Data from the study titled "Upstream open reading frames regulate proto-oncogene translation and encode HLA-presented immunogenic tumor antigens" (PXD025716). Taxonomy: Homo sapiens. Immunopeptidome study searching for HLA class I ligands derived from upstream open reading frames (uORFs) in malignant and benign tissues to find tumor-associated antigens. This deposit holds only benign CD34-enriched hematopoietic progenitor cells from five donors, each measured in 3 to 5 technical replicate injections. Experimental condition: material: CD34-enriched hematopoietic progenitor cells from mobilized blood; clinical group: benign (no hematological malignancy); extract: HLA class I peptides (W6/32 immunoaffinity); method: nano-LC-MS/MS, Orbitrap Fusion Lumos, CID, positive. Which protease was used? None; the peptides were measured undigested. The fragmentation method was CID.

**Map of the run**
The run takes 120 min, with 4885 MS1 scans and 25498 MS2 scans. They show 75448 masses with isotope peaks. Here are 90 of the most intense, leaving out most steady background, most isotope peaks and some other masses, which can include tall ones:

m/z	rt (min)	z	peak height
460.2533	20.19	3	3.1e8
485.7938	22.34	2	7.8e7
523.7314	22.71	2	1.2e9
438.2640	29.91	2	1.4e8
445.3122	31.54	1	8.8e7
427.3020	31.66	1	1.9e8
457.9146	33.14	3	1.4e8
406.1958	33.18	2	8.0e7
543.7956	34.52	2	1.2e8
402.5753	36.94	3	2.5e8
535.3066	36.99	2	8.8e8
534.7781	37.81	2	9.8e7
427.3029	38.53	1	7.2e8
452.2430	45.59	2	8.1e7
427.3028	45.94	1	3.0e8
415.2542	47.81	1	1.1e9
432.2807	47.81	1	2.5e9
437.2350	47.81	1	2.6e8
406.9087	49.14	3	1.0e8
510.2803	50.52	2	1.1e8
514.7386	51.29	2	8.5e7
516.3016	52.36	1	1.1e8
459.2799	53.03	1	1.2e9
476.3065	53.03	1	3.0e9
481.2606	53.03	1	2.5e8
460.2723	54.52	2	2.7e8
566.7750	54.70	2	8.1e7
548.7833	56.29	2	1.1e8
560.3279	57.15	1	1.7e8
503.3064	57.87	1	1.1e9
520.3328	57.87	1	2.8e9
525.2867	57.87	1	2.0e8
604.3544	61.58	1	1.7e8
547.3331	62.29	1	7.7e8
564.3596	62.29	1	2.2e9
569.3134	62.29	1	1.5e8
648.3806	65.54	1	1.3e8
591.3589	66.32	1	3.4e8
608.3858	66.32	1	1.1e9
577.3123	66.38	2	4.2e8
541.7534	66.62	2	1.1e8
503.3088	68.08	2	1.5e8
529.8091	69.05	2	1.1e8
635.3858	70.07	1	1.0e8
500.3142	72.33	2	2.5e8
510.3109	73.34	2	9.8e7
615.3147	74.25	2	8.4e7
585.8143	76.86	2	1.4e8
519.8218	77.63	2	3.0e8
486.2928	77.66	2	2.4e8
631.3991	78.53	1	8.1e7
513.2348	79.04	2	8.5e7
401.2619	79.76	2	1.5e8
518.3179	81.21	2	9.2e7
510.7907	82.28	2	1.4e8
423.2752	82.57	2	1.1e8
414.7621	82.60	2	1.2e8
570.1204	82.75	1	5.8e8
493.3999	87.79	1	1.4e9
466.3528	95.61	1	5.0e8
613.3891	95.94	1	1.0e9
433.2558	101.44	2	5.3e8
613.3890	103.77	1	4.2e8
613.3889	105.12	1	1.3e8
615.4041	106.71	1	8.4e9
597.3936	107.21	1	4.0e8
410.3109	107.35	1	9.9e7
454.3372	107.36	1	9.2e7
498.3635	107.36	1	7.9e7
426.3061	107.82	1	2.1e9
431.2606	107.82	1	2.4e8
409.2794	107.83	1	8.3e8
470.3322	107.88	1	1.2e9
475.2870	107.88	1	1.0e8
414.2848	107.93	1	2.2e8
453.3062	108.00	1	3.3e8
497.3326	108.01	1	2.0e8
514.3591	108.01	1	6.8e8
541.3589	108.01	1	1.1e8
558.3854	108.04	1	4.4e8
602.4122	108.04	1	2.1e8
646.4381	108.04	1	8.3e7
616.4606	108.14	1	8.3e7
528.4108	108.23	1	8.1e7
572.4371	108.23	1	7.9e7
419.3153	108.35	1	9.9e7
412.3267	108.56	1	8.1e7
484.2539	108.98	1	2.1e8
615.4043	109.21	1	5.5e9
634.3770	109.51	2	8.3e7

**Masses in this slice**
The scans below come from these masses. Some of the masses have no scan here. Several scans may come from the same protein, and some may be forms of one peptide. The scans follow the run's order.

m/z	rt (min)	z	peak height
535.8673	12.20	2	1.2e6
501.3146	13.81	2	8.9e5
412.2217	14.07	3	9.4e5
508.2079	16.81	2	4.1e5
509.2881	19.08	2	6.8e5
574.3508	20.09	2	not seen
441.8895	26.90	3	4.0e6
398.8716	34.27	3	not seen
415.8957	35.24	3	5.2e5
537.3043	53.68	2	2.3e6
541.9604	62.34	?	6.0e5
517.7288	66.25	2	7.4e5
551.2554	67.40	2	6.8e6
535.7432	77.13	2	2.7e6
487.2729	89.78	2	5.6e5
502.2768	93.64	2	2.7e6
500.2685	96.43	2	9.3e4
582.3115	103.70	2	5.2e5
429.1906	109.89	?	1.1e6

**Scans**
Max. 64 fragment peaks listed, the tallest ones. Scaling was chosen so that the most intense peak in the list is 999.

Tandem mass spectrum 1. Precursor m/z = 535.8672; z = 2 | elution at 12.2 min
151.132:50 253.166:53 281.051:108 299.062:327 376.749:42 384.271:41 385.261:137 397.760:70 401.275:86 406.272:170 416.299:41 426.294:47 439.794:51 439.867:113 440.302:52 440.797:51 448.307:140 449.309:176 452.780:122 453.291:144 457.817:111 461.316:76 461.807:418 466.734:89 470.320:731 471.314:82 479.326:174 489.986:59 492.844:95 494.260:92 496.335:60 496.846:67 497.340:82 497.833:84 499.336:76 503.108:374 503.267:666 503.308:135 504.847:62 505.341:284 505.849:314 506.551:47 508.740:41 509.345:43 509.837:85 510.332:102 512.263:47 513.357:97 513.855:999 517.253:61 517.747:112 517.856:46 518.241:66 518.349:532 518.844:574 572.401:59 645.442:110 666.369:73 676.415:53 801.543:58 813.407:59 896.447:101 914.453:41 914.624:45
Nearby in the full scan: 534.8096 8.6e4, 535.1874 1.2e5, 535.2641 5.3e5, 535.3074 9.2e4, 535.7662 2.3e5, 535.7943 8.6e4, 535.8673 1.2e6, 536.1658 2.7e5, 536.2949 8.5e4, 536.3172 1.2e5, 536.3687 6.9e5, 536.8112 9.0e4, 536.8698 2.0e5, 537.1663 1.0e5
Ion assignments: {"416.299": "y3+", "645.442": "y5+", "801.543": "y6+", "401.275": "y6++", "914.624": "y7+", "457.817": "y7++", "426.294": "b3+", "406.272": "b6++", "470.320": "b7++", "499.336": "y4-H2O+", "253.166": "b2-NH3+", "397.760": "b6-NH3++", "461.316": "b7-H2O++", "461.807": "b7-NH3++"}
Peptide call: RLRKTRKL
Posterior probability: 0.90
Other contenders: LRKTRKLR, probability 0.10
Different peptides fit this precursor.
Protein: Large ribosomal subunit protein uL15 (RPL27A, P46776)

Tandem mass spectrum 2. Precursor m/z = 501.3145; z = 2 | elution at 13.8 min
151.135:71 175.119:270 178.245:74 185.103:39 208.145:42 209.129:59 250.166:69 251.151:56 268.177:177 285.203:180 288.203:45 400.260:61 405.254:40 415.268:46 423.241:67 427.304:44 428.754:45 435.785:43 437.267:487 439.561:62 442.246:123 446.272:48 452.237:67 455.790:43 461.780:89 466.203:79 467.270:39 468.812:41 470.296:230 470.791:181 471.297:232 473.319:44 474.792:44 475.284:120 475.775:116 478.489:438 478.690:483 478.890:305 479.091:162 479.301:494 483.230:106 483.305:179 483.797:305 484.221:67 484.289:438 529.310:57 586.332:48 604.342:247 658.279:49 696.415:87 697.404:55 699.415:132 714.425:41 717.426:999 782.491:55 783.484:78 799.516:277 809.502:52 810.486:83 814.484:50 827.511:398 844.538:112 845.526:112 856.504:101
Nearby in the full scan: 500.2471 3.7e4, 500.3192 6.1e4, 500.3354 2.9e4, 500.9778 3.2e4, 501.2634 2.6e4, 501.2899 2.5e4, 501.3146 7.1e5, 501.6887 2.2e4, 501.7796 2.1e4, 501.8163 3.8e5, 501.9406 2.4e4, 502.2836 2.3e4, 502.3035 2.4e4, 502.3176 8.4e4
Ion assignments: {"175.119": "y1+", "288.203": "y2+", "446.272": "y4+", "604.342": "y6+", "717.426": "y7+", "437.267": "y8++", "285.203": "b2+", "714.425": "b7+", "827.511": "b8+", "529.310": "y5-H2O+", "586.332": "y6-H2O+", "699.415": "y7-H2O+", "856.504": "y8-NH3+", "428.754": "y8-NH3++", "268.177": "b2-NH3+", "696.415": "b7-H2O+", "697.404": "b7-NH3+", "809.502": "b8-H2O+", "810.486": "b8-NH3+", "405.254": "b8-H2O++", "799.516": "a8+"}
Peptide call: KRLGTGTLR
Posterior probability: 0.99
Other contenders: none found
Protein: Protein mono-ADP-ribosyltransferase TIPARP (TIPARP, Q7Z3E1)

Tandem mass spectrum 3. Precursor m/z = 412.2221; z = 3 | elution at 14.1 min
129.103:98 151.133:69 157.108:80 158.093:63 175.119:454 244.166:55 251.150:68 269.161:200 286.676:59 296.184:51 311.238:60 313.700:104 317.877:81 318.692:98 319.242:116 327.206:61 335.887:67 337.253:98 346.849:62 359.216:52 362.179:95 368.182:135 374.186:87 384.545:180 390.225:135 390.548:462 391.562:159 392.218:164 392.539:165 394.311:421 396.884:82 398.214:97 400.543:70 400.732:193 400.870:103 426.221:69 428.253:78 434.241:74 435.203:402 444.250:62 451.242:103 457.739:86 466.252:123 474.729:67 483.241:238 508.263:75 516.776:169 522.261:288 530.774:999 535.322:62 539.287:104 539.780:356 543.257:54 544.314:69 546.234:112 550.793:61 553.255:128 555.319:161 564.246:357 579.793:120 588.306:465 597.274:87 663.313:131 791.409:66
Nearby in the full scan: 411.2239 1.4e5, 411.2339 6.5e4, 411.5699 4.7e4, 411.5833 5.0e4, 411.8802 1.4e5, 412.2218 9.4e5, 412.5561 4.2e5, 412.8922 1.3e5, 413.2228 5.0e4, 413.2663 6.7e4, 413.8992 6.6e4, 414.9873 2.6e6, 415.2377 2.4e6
Ion assignments: {"175.119": "y1+", "435.203": "y3+", "564.246": "y4+", "663.313": "y5+", "791.409": "y6+", "539.780": "y8++", "157.108": "b2++", "444.250": "b3+", "286.676": "b4++", "400.732": "b6++", "466.252": "b7++", "530.774": "b8++", "158.093": "y1-NH3+", "546.234": "y4-H2O+", "296.184": "b2-NH3+", "555.319": "b4-NH3+", "327.206": "b5-H2O++", "392.218": "b6-NH3++", "457.739": "b7-NH3++", "522.261": "b8-NH3++"}
Peptide call: RRMKVEMER
Posterior probability: 0.99
Other contenders: none found
Protein: Hexokinase-2 (HK2, P52789)

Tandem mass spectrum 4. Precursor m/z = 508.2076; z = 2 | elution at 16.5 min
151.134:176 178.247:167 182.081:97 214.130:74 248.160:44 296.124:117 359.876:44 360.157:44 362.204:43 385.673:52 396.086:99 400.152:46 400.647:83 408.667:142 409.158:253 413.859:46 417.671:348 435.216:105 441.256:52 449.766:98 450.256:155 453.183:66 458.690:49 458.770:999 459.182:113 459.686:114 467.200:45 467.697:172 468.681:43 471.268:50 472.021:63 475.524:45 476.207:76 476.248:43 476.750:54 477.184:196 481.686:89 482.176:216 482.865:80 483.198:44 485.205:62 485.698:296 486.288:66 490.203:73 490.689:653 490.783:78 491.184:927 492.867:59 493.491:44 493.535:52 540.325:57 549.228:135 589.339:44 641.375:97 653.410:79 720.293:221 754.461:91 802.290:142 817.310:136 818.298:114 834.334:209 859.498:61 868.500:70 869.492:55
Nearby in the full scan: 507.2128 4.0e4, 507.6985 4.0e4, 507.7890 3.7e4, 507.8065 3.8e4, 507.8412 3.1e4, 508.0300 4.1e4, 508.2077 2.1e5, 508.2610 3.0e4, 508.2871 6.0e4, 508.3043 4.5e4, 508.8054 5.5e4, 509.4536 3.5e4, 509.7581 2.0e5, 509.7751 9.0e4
Ion assignments: {"182.081": "y1+", "296.124": "y2+", "802.290": "y7+", "214.130": "b2+", "549.228": "b5+", "720.293": "b7+", "834.334": "b8+", "417.671": "b8++", "817.310": "b8-NH3+", "408.667": "b8-H2O++", "409.158": "b8-NH3++", "476.207": "precursor-CH4SO++"}
Peptide call: GRM[+15.9949]GMGNNY
Posterior probability: 0.50
Other contenders: GRMGM[+15.9949]GNNY, probability 0.45
These differ only in where the modification sits.
Protein: Heterogeneous nuclear ribonucleoprotein H3 (HNRNPH3, P31942)

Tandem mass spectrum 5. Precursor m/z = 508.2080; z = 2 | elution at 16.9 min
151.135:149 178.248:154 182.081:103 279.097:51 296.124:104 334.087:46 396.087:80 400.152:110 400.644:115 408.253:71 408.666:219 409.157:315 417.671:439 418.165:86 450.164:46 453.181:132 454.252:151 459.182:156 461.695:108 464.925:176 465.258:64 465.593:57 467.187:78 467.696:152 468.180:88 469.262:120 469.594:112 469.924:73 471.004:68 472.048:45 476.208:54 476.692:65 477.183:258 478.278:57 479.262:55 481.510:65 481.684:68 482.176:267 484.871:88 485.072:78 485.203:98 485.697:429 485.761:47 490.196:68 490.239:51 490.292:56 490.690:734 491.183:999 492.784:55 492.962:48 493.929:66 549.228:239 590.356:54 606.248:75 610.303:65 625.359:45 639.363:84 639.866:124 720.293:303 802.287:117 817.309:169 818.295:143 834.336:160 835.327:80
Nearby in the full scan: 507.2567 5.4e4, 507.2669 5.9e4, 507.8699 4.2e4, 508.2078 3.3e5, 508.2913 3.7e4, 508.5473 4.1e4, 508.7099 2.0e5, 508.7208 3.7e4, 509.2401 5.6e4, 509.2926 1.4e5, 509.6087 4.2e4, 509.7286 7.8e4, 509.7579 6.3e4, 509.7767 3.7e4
Ion assignments: {"182.081": "y1+", "296.124": "y2+", "467.187": "y4+", "802.287": "y7+", "549.228": "b5+", "606.248": "b6+", "720.293": "b7+", "834.336": "b8+", "417.671": "b8++", "279.097": "y2-NH3+", "450.164": "y4-NH3+", "817.309": "b8-NH3+", "408.666": "b8-H2O++", "409.157": "b8-NH3++", "476.208": "precursor-CH4SO++"}
Peptide call: GRM[+15.9949]GMGNNY
Posterior probability: 0.60
Other contenders: GRMGM[+15.9949]GNNY, probability 0.35
These differ only in where the modification sits.
Protein: Heterogeneous nuclear ribonucleoprotein H3 (HNRNPH3, P31942)

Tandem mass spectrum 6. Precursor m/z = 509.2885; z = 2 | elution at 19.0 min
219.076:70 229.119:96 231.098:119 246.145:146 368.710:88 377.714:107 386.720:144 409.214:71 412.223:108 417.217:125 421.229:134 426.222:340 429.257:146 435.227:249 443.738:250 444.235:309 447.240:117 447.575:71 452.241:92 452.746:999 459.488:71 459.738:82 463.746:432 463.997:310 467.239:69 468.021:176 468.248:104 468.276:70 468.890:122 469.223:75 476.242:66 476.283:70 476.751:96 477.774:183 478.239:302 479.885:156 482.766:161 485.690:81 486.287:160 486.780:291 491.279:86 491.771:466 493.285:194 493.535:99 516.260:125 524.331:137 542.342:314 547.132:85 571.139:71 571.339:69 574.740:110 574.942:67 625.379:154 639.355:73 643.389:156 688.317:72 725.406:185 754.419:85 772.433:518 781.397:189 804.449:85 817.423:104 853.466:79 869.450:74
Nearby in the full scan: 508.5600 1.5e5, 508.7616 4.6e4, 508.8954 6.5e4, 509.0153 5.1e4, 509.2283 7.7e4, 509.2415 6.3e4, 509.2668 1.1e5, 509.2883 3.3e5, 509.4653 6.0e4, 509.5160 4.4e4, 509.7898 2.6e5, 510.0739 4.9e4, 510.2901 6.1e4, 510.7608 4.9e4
Ion assignments: {"246.145": "y2+", "804.449": "y7+", "429.257": "b4+", "542.342": "b5+", "643.389": "b6+", "772.433": "b7+", "386.720": "b7++", "443.738": "b8++", "229.119": "y2-NH3+", "524.331": "b5-H2O+", "625.379": "b6-H2O+", "754.419": "b7-H2O+", "377.714": "b7-H2O++", "869.450": "b8-NH3+", "435.227": "b8-NH3++"}
Peptide call: GRSKLTENL
Posterior probability: 0.99
Other contenders: none found
Protein: Cyclin-dependent kinase 18 (CDK18, Q07002) (or a close relative)

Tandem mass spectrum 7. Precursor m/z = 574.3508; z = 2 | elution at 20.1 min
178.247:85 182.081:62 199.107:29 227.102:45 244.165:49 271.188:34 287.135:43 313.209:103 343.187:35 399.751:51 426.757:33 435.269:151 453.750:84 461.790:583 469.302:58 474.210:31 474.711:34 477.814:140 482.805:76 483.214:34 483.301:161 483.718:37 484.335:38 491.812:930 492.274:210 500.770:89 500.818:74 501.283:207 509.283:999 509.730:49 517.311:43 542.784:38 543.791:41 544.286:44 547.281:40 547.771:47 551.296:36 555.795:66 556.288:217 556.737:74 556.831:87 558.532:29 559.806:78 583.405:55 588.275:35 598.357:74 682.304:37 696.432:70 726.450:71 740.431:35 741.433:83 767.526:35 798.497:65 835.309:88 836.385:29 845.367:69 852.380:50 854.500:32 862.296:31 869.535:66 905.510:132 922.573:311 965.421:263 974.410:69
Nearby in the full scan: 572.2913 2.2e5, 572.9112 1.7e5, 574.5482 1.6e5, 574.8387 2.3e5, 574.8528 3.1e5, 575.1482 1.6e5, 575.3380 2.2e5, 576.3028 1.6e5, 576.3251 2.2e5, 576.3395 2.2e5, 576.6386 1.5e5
Ion assignments: {"484.335": "b4+", "583.405": "b5+", "798.497": "b7+", "399.751": "b7++", "869.535": "b8+", "435.269": "b8++", "491.812": "b9++", "426.757": "b8-NH3++", "482.805": "b9-H2O++", "483.301": "b9-NH3++", "287.135": "int. SQA"}
Peptide call: KRAKVSQALF
Posterior probability: 0.99
Other contenders: none found
Protein: DNA-binding protein SATB1 (SATB1, Q01826) (or a close relative)

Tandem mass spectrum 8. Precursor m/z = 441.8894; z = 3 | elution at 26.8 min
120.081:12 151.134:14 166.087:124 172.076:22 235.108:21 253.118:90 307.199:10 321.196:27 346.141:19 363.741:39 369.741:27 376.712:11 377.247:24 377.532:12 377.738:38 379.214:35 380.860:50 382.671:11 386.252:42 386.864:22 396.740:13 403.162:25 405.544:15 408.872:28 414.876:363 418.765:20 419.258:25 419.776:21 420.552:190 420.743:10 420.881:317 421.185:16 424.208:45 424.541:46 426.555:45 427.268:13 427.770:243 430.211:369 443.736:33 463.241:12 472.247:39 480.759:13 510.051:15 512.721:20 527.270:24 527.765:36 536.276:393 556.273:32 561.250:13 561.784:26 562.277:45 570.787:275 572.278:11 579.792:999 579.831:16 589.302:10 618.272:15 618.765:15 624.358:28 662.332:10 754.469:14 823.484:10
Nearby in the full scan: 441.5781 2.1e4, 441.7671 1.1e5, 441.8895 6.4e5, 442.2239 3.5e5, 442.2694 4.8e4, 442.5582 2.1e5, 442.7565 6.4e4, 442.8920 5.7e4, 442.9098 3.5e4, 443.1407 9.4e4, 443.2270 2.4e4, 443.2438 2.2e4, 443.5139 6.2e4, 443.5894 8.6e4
Ion assignments: {"166.087": "y1+", "253.118": "y2+", "386.252": "b3+", "379.214": "b6++", "443.736": "b7++", "472.247": "b8++", "536.276": "b9++", "579.792": "b10++", "235.108": "y2-H2O+", "463.241": "b8-H2O++", "527.270": "b9-H2O++", "527.765": "b9-NH3++", "570.787": "b10-H2O++", "662.332": "precursor++", "120.081": "immonium F"}
Peptide call: TRKEELEGQSF
Posterior probability: 0.99
Other contenders: none found
Protein: GTPase IMAP family member 7 (GIMAP7, Q8NHV1)

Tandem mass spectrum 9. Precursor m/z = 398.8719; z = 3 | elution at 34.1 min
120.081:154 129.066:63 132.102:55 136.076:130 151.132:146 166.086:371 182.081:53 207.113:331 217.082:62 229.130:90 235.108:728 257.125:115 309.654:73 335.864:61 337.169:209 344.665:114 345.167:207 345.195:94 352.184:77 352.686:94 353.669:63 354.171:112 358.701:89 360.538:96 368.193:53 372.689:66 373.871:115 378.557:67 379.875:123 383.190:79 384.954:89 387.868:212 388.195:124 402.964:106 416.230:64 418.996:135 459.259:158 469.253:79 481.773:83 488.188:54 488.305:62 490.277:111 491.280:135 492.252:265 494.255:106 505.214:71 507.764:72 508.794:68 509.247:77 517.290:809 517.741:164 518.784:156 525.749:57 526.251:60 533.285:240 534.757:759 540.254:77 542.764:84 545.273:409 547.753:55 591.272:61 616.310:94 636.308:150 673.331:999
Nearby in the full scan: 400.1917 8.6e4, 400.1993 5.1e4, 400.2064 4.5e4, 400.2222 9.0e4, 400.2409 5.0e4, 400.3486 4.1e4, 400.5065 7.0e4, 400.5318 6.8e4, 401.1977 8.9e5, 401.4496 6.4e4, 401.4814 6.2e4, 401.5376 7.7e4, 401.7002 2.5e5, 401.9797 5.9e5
Ion assignments: no assignments
Peptide call: no confident match

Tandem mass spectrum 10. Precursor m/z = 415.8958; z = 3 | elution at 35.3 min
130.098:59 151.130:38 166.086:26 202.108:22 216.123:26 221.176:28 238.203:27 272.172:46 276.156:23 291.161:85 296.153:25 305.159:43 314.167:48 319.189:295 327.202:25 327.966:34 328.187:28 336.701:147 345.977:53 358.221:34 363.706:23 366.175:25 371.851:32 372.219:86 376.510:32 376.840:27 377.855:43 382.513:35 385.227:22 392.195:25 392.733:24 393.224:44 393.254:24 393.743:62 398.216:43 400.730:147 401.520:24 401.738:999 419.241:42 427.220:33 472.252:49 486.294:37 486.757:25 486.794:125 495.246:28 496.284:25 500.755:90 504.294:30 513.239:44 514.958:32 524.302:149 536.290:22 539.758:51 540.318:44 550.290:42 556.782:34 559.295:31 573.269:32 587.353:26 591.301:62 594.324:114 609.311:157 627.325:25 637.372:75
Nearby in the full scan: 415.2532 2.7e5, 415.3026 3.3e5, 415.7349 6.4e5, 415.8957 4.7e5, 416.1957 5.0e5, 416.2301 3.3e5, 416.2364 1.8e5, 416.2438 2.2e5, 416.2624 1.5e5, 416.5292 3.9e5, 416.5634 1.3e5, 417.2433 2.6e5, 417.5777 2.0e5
Ion assignments: {"393.254": "y3+", "540.318": "y4+", "637.372": "y5+", "319.189": "y5++", "472.252": "b4+", "609.311": "b5+", "305.159": "b5++", "427.220": "b7++", "500.755": "b8++", "550.290": "b9++", "591.301": "b5-H2O+", "296.153": "b5-H2O++", "366.175": "int. LDH", "392.195": "int. PFF"}
Peptide call: SRLDHPFFVK
Posterior probability: 0.99
Other contenders: none found
Protein: 3-phosphoinositide-dependent protein kinase 1 (PDPK1, O15530) (or a close relative)

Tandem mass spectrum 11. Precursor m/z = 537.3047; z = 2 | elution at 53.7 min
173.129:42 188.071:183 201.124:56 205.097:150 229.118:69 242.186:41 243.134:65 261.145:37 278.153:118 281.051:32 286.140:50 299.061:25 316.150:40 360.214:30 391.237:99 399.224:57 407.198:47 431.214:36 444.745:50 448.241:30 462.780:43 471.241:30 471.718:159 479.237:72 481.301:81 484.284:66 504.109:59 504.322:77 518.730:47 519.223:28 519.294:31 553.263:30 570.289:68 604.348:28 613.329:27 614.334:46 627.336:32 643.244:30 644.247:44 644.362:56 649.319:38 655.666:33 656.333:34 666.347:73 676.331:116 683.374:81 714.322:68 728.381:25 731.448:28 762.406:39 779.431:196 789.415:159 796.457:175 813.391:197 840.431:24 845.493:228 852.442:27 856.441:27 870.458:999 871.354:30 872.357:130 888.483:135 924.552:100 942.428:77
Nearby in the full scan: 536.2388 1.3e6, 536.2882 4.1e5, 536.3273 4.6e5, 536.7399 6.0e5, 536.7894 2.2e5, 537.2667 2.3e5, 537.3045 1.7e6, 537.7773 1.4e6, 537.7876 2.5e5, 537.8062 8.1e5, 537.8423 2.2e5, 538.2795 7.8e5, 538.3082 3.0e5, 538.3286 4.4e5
Ion assignments: {"278.153": "y2+", "391.237": "y3+", "504.322": "y4+", "731.448": "y6+", "845.493": "y7+", "229.118": "b2+", "570.289": "b5+", "683.374": "b6+", "796.457": "b7+", "924.552": "b8+", "462.780": "b8++", "553.263": "b5-NH3+", "666.347": "b6-NH3+", "779.431": "b7-NH3+", "201.124": "a2+"}
Peptide call: VENNLILKM
Posterior probability: 0.98
Other contenders: none found
Protein: 3-phosphoinositide-dependent protein kinase 1 (PDPK1, O15530)
Probably mixed in: GEVIKDDIW/2 at m/z 537.78, with y1+ 205.097, b3+ 286.140, b4+ 399.224, y5+ 676.331, y6+ 789.415, b8+ 870.458, y7+ 888.483

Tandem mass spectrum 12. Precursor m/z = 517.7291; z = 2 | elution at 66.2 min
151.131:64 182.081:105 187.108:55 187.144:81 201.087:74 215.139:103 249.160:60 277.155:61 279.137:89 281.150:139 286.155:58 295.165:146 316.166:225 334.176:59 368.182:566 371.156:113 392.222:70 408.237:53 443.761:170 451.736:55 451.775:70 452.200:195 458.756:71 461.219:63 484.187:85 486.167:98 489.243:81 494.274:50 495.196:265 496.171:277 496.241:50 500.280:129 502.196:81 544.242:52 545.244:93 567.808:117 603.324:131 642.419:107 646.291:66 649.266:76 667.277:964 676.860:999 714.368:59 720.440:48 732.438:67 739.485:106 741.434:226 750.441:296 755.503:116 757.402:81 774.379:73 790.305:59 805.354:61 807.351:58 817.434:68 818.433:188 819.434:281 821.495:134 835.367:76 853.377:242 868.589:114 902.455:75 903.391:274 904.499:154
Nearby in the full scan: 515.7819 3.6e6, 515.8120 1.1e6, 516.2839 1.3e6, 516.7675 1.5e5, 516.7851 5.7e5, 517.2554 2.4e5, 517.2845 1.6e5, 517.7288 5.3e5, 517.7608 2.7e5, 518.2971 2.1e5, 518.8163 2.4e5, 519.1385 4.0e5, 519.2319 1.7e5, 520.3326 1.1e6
Ion assignments: {"182.081": "y1+", "281.150": "y2+", "368.182": "y3+", "646.291": "y5+", "667.277": "b6+", "853.377": "b8+", "371.156": "b4-H2O+", "502.196": "b5-H2O+", "649.266": "b6-H2O+", "835.367": "b8-H2O+", "316.166": "int. FSV-H2O", "334.176": "int. FSV"}
Peptide call: SETAMFSVY
Posterior probability: 0.98
Other contenders: none found
Protein: Protein phosphatase 1G (PPM1G, O15355)

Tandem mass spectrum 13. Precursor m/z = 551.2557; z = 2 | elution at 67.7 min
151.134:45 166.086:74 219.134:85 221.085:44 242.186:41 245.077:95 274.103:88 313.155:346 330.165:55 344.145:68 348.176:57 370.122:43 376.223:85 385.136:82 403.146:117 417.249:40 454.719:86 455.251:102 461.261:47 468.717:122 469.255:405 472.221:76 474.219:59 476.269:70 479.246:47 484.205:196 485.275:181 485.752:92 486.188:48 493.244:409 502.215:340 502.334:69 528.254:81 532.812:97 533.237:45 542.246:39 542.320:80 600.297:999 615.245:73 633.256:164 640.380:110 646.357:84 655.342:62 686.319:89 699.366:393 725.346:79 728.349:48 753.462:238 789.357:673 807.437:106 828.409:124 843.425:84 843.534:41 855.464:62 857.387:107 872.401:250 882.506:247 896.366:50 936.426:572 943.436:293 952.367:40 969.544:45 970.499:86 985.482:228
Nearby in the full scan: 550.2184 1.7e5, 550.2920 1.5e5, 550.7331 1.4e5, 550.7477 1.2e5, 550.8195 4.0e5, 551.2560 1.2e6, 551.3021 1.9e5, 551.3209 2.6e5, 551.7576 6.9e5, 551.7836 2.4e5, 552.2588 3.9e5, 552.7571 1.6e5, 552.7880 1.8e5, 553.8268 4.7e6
Ion assignments: {"166.086": "y1+", "313.155": "y2+", "469.255": "y3+", "600.297": "y4+", "699.366": "y5+", "828.409": "y6+", "943.436": "y7+", "472.221": "y7++", "274.103": "b3+", "403.146": "b4+", "502.215": "b5+", "633.256": "b6+", "789.357": "b7+", "936.426": "b8+", "468.717": "b8++", "385.136": "b4-H2O+", "484.205": "b5-H2O+", "615.245": "b6-H2O+", "474.219": "a5+", "542.246": "precursor-H2O++", "245.077": "int. DE", "344.145": "int. DEV"}
Peptide call: SADEVMRFF
Posterior probability: 0.99
Other contenders: none found
Protein: Heterogeneous nuclear ribonucleoprotein H2 (HNRNPH2, P55795)

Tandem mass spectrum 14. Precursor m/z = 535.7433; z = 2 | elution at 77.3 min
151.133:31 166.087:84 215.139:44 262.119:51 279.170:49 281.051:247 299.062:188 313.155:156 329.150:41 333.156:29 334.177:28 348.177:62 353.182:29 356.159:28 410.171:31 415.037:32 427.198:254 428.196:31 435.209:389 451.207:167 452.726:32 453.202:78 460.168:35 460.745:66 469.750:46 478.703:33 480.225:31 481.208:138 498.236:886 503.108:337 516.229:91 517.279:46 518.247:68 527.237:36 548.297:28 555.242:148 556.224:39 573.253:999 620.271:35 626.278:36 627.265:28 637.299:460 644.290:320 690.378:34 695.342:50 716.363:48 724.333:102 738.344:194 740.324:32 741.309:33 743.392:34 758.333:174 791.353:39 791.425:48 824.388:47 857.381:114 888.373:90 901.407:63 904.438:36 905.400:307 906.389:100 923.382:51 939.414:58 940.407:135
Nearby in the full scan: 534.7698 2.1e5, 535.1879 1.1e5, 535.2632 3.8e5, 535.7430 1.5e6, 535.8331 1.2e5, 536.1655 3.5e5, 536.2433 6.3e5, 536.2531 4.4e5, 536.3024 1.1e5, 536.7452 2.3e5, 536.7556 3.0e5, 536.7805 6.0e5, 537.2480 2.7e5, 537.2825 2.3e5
Ion assignments: {"166.087": "y1+", "313.155": "y2+", "427.198": "y3+", "498.236": "y4+", "460.168": "b4+", "573.253": "b5+", "644.290": "b6+", "758.333": "b7+", "905.400": "b8+", "410.171": "y3-NH3+", "480.225": "y4-H2O+", "481.208": "y4-NH3+", "555.242": "b5-H2O+", "556.224": "b5-NH3+", "626.278": "b6-H2O+", "627.265": "b6-NH3+", "740.324": "b7-H2O+", "741.309": "b7-NH3+", "888.373": "b8-NH3+", "262.119": "int. NF", "333.156": "int. ANF"}
Peptide call: TENDIANFF
Posterior probability: 0.99
Other contenders: none found
Protein: Heterogeneous nuclear ribonucleoprotein H3 (HNRNPH3, P31942)
Probably mixed in: FFDNISSEL/2 at m/z 536.25, with y3+ 348.177, y4+ 435.209, y5+ 548.297, b5+ 637.299, b6+ 724.333, b8+ 940.407

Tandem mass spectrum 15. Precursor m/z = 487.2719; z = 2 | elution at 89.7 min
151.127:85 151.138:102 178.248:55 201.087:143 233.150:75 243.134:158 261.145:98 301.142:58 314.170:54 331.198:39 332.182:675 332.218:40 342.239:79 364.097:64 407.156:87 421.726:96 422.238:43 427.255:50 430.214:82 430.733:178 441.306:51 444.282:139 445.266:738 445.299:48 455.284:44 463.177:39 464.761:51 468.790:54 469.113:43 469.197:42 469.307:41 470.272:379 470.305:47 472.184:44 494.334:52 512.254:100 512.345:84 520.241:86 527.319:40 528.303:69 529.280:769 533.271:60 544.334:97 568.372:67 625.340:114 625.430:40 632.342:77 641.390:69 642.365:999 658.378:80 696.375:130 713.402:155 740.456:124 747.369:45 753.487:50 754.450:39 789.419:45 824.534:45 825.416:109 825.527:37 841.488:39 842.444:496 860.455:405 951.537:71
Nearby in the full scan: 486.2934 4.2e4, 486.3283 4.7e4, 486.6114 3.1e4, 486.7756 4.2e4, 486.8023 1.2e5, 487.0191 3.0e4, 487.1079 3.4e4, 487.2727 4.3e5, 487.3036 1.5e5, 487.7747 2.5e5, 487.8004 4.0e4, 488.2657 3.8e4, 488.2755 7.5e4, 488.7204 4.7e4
Ion assignments: {"261.145": "y2+", "332.182": "y3+", "445.266": "y4+", "544.334": "y5+", "658.378": "y6+", "789.419": "y7+", "430.214": "b4+", "529.280": "b5+", "642.365": "b6+", "713.402": "b7+", "842.444": "b8+", "243.134": "y2-H2O+", "314.170": "y3-H2O+", "427.255": "y4-H2O+", "512.254": "b5-NH3+", "625.340": "b6-NH3+", "696.375": "b7-NH3+", "825.416": "b8-NH3+", "201.087": "int. AE"}
Peptide call: AIMNVLAEL
Posterior probability: 0.99
Other contenders: none found
Protein: CCR4-NOT transcription complex subunit 1 (CNOT1, A5YKK6)

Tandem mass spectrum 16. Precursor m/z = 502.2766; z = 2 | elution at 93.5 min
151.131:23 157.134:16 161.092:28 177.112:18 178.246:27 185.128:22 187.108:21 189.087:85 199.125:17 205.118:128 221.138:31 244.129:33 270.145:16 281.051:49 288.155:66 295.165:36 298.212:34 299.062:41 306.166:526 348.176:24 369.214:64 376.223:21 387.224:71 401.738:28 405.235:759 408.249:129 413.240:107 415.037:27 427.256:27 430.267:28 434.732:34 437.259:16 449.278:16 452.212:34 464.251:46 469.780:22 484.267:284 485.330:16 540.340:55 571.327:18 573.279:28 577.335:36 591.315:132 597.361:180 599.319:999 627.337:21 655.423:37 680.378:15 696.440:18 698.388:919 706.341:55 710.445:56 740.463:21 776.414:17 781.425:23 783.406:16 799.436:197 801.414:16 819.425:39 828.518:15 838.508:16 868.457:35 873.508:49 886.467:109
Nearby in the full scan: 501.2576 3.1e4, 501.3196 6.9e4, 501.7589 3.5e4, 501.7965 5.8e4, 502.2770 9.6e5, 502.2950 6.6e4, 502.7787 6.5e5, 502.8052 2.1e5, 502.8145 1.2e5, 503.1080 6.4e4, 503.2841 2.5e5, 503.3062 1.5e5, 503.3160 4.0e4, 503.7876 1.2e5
Ion assignments: {"205.118": "y2+", "306.166": "y3+", "405.235": "y4+", "591.315": "y5+", "706.341": "y6+", "819.425": "y7+", "185.128": "b2+", "298.212": "b3+", "413.240": "b4+", "599.319": "b5+", "698.388": "b6+", "799.436": "b7+", "886.467": "b8+", "187.108": "y2-H2O+", "288.155": "y3-H2O+", "387.224": "y4-H2O+", "801.414": "y7-H2O+", "680.378": "b6-H2O+", "781.425": "b7-H2O+", "868.457": "b8-H2O+", "157.134": "a2+", "571.327": "a5+", "161.092": "int. TS-CO", "189.087": "int. TS"}
Peptide call: ALLDWVTSV
Posterior probability: 0.99
Other contenders: none found
Protein: Microtubule-actin cross-linking factor 1, isoforms 1/2/3/4/5 (MACF1, Q9UPN3)
Probably mixed in: SISPIVLYL/2 at m/z 502.81, with y2+ 295.165, y3+ 408.249, b6+ 597.361, b7+ 710.445, b8+ 873.508

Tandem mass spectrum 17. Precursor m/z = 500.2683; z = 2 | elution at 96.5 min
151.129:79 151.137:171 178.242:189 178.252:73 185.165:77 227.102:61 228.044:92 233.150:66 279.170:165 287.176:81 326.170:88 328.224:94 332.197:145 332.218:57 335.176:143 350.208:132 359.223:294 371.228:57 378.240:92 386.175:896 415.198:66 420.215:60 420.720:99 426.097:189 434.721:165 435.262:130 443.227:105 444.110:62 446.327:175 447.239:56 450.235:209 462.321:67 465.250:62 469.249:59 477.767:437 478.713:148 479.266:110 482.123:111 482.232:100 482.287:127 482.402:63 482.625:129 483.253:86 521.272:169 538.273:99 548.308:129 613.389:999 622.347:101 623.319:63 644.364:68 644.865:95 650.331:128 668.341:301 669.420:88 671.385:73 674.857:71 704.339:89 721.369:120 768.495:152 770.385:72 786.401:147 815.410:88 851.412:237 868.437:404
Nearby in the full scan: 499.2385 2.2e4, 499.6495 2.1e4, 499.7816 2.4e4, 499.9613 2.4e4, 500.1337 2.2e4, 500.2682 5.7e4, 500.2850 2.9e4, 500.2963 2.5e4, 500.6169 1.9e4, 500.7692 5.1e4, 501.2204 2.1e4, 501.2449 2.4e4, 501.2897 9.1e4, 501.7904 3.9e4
Ion assignments: {"279.170": "y2+", "350.208": "y3+", "521.272": "y5+", "668.341": "y6+", "815.410": "y7+", "332.197": "b3+", "479.266": "b4+", "650.331": "b6+", "721.369": "b7+", "868.437": "b8+", "704.339": "b7-NH3+", "851.412": "b8-NH3+", "465.250": "int. LFFG"}
Peptide call: ALFFGNAFI
Posterior probability: 0.99
Other contenders: none found
Protein: Translocon-associated protein subunit gamma (SSR3, Q9UNL2)

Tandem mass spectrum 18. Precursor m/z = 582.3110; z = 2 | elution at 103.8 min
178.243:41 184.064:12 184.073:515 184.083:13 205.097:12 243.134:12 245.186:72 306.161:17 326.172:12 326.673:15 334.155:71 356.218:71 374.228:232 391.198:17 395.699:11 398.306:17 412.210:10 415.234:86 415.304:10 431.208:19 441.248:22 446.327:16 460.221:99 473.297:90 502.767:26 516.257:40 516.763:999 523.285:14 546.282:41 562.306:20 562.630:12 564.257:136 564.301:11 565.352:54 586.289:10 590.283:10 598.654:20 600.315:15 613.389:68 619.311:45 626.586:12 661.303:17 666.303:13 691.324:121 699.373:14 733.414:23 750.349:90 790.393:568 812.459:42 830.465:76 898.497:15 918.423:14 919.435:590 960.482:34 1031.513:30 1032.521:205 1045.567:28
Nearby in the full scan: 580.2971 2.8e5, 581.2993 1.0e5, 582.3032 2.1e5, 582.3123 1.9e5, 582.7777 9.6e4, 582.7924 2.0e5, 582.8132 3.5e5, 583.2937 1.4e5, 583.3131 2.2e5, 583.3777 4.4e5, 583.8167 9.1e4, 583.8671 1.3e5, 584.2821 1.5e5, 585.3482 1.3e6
Ion assignments: {"245.186": "y2+", "374.228": "y3+", "473.297": "y4+", "733.414": "y6+", "830.465": "y7+", "334.155": "b2+", "431.208": "b3+", "691.324": "b5+", "790.393": "b6+", "919.435": "b7+", "1032.521": "b8+", "356.218": "y3-H2O+", "812.459": "y7-H2O+", "306.161": "a2+", "243.134": "int. EL", "586.289": "int. PPYVE", "699.373": "int. PPYVEL"}
Peptide call: FWPPYVELL
Posterior probability: 0.99
Other contenders: none found
Protein: Centromere protein K (CENPK, Q9BS16)

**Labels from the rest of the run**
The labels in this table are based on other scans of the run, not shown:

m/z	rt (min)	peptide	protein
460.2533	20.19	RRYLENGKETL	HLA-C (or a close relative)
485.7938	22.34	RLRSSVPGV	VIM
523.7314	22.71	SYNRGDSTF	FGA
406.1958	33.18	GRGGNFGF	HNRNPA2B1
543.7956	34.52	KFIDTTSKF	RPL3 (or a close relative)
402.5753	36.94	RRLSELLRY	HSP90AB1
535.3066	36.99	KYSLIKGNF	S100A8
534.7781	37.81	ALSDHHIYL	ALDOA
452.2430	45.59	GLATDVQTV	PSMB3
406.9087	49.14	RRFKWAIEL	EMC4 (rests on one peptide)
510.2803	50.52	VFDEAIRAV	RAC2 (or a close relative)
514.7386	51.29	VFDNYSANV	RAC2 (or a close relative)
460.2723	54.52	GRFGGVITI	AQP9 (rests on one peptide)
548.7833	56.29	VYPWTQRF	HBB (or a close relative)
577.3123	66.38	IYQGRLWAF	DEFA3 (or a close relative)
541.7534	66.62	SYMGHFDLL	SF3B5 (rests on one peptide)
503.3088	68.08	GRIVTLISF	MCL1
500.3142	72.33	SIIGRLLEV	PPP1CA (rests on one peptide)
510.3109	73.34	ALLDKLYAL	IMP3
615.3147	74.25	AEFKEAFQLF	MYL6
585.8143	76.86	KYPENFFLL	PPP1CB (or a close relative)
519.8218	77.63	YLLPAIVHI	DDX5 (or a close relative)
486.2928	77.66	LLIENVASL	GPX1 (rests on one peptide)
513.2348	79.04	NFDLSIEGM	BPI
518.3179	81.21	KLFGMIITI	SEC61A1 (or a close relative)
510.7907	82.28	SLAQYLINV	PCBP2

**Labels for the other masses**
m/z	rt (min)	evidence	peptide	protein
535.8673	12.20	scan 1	RLRKTRKL	RPL27A
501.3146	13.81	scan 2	KRLGTGTLR	TIPARP
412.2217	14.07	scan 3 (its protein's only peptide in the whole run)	RRMKVEMER	HK2 (rests on one peptide)
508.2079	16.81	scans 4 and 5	GRM[+15.9949]GMGNNY (site uncertain)	HNRNPH3
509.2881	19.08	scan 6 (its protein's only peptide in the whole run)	GRSKLTENL	CDK18 (or a close relative) (rests on one peptide)
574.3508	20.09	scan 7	KRAKVSQALF	SATB1 (or a close relative)
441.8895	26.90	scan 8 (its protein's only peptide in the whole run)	TRKEELEGQSF	GIMAP7 (rests on one peptide)
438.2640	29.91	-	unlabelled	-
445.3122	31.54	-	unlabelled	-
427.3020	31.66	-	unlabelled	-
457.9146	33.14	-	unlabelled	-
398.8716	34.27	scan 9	unlabelled	-
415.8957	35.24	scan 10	SRLDHPFFVK	PDPK1 (or a close relative)
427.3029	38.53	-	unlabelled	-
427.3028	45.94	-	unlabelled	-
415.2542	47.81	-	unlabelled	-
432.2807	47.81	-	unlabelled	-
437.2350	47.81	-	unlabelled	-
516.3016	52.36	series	likely an ethoxylated polymer, in a series 44.026 Da apart in neutral mass	-
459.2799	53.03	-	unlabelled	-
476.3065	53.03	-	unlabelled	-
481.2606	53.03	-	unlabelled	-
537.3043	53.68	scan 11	VENNLILKM	PDPK1
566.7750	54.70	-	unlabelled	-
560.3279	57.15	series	likely an ethoxylated polymer, in a series 44.026 Da apart in neutral mass	-
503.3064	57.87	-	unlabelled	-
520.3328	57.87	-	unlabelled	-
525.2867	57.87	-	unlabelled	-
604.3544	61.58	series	likely an ethoxylated polymer, in a series 44.026 Da apart in neutral mass	-
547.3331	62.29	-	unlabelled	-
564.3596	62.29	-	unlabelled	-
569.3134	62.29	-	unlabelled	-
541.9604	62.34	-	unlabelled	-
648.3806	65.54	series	likely an ethoxylated polymer, in a series 44.026 Da apart in neutral mass	-
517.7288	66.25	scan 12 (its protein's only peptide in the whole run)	SETAMFSVY	PPM1G (rests on one peptide)
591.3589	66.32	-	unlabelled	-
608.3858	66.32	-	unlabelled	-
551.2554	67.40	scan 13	SADEVMRFF	HNRNPH2
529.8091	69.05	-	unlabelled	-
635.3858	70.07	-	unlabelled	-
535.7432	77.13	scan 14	TENDIANFF	HNRNPH3
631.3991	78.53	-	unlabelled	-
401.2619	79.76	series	likely an ethoxylated polymer, in a series 44.026 Da apart in neutral mass	-
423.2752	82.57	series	likely an ethoxylated polymer, in a series 44.026 Da apart in neutral mass	-
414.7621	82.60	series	likely an ethoxylated polymer, in a series 44.026 Da apart in neutral mass	-
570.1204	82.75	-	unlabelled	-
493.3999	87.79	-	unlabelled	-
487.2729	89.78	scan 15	AIMNVLAEL	CNOT1
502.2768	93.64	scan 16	ALLDWVTSV	MACF1
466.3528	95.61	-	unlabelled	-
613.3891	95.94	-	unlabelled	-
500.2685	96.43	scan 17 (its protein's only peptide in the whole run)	ALFFGNAFI	SSR3 (rests on one peptide)
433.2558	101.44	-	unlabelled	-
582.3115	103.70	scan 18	FWPPYVELL	CENPK
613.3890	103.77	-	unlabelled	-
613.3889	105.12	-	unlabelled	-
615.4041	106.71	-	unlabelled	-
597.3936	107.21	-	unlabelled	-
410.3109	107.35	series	likely an ethoxylated polymer, in a series 44.026 Da apart in neutral mass	-
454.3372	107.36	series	likely an ethoxylated polymer, in a series 44.026 Da apart in neutral mass	-
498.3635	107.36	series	likely an ethoxylated polymer, in a series 44.026 Da apart in neutral mass	-
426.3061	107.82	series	likely an ethoxylated polymer, in a series 44.026 Da apart in neutral mass	-
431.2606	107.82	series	likely an ethoxylated polymer, in a series 44.026 Da apart in neutral mass	-
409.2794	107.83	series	likely an ethoxylated polymer, in a series 44.026 Da apart in neutral mass	-
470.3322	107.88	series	likely an ethoxylated polymer, in a series 44.026 Da apart in neutral mass	-
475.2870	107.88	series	likely an ethoxylated polymer, in a series 44.026 Da apart in neutral mass	-
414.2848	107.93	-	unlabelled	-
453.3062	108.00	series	likely an ethoxylated polymer, in a series 44.026 Da apart in neutral mass	-
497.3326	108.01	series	likely an ethoxylated polymer, in a series 44.026 Da apart in neutral mass	-
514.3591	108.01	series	likely an ethoxylated polymer, in a series 44.026 Da apart in neutral mass	-
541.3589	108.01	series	likely an ethoxylated polymer, in a series 44.026 Da apart in neutral mass	-
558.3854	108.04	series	likely an ethoxylated polymer, in a series 44.026 Da apart in neutral mass	-
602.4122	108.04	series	likely an ethoxylated polymer, in a series 44.026 Da apart in neutral mass	-
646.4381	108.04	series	likely an ethoxylated polymer, in a series 44.026 Da apart in neutral mass	-
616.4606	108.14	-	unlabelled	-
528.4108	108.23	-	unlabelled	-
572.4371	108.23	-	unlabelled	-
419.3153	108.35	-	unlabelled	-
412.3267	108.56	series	likely an ethoxylated polymer, in a series 44.026 Da apart in neutral mass	-
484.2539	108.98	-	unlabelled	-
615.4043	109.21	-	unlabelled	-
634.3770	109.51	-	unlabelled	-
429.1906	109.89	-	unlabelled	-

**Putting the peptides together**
- Scans 4, 5 and 14: 2 peptides of Heterogeneous nuclear ribonucleoprotein H3 (HNRNPH3, P31942). These scans cover residues 207-215 and 300-308 of its 346 residues.
- Scans 10 and 11: 2 peptides of 3-phosphoinositide-dependent protein kinase 1 (PDPK1, O15530). These scans cover residues 135-144 and 452-460 of its 556 residues. 1 of the peptides could also come from a close relative.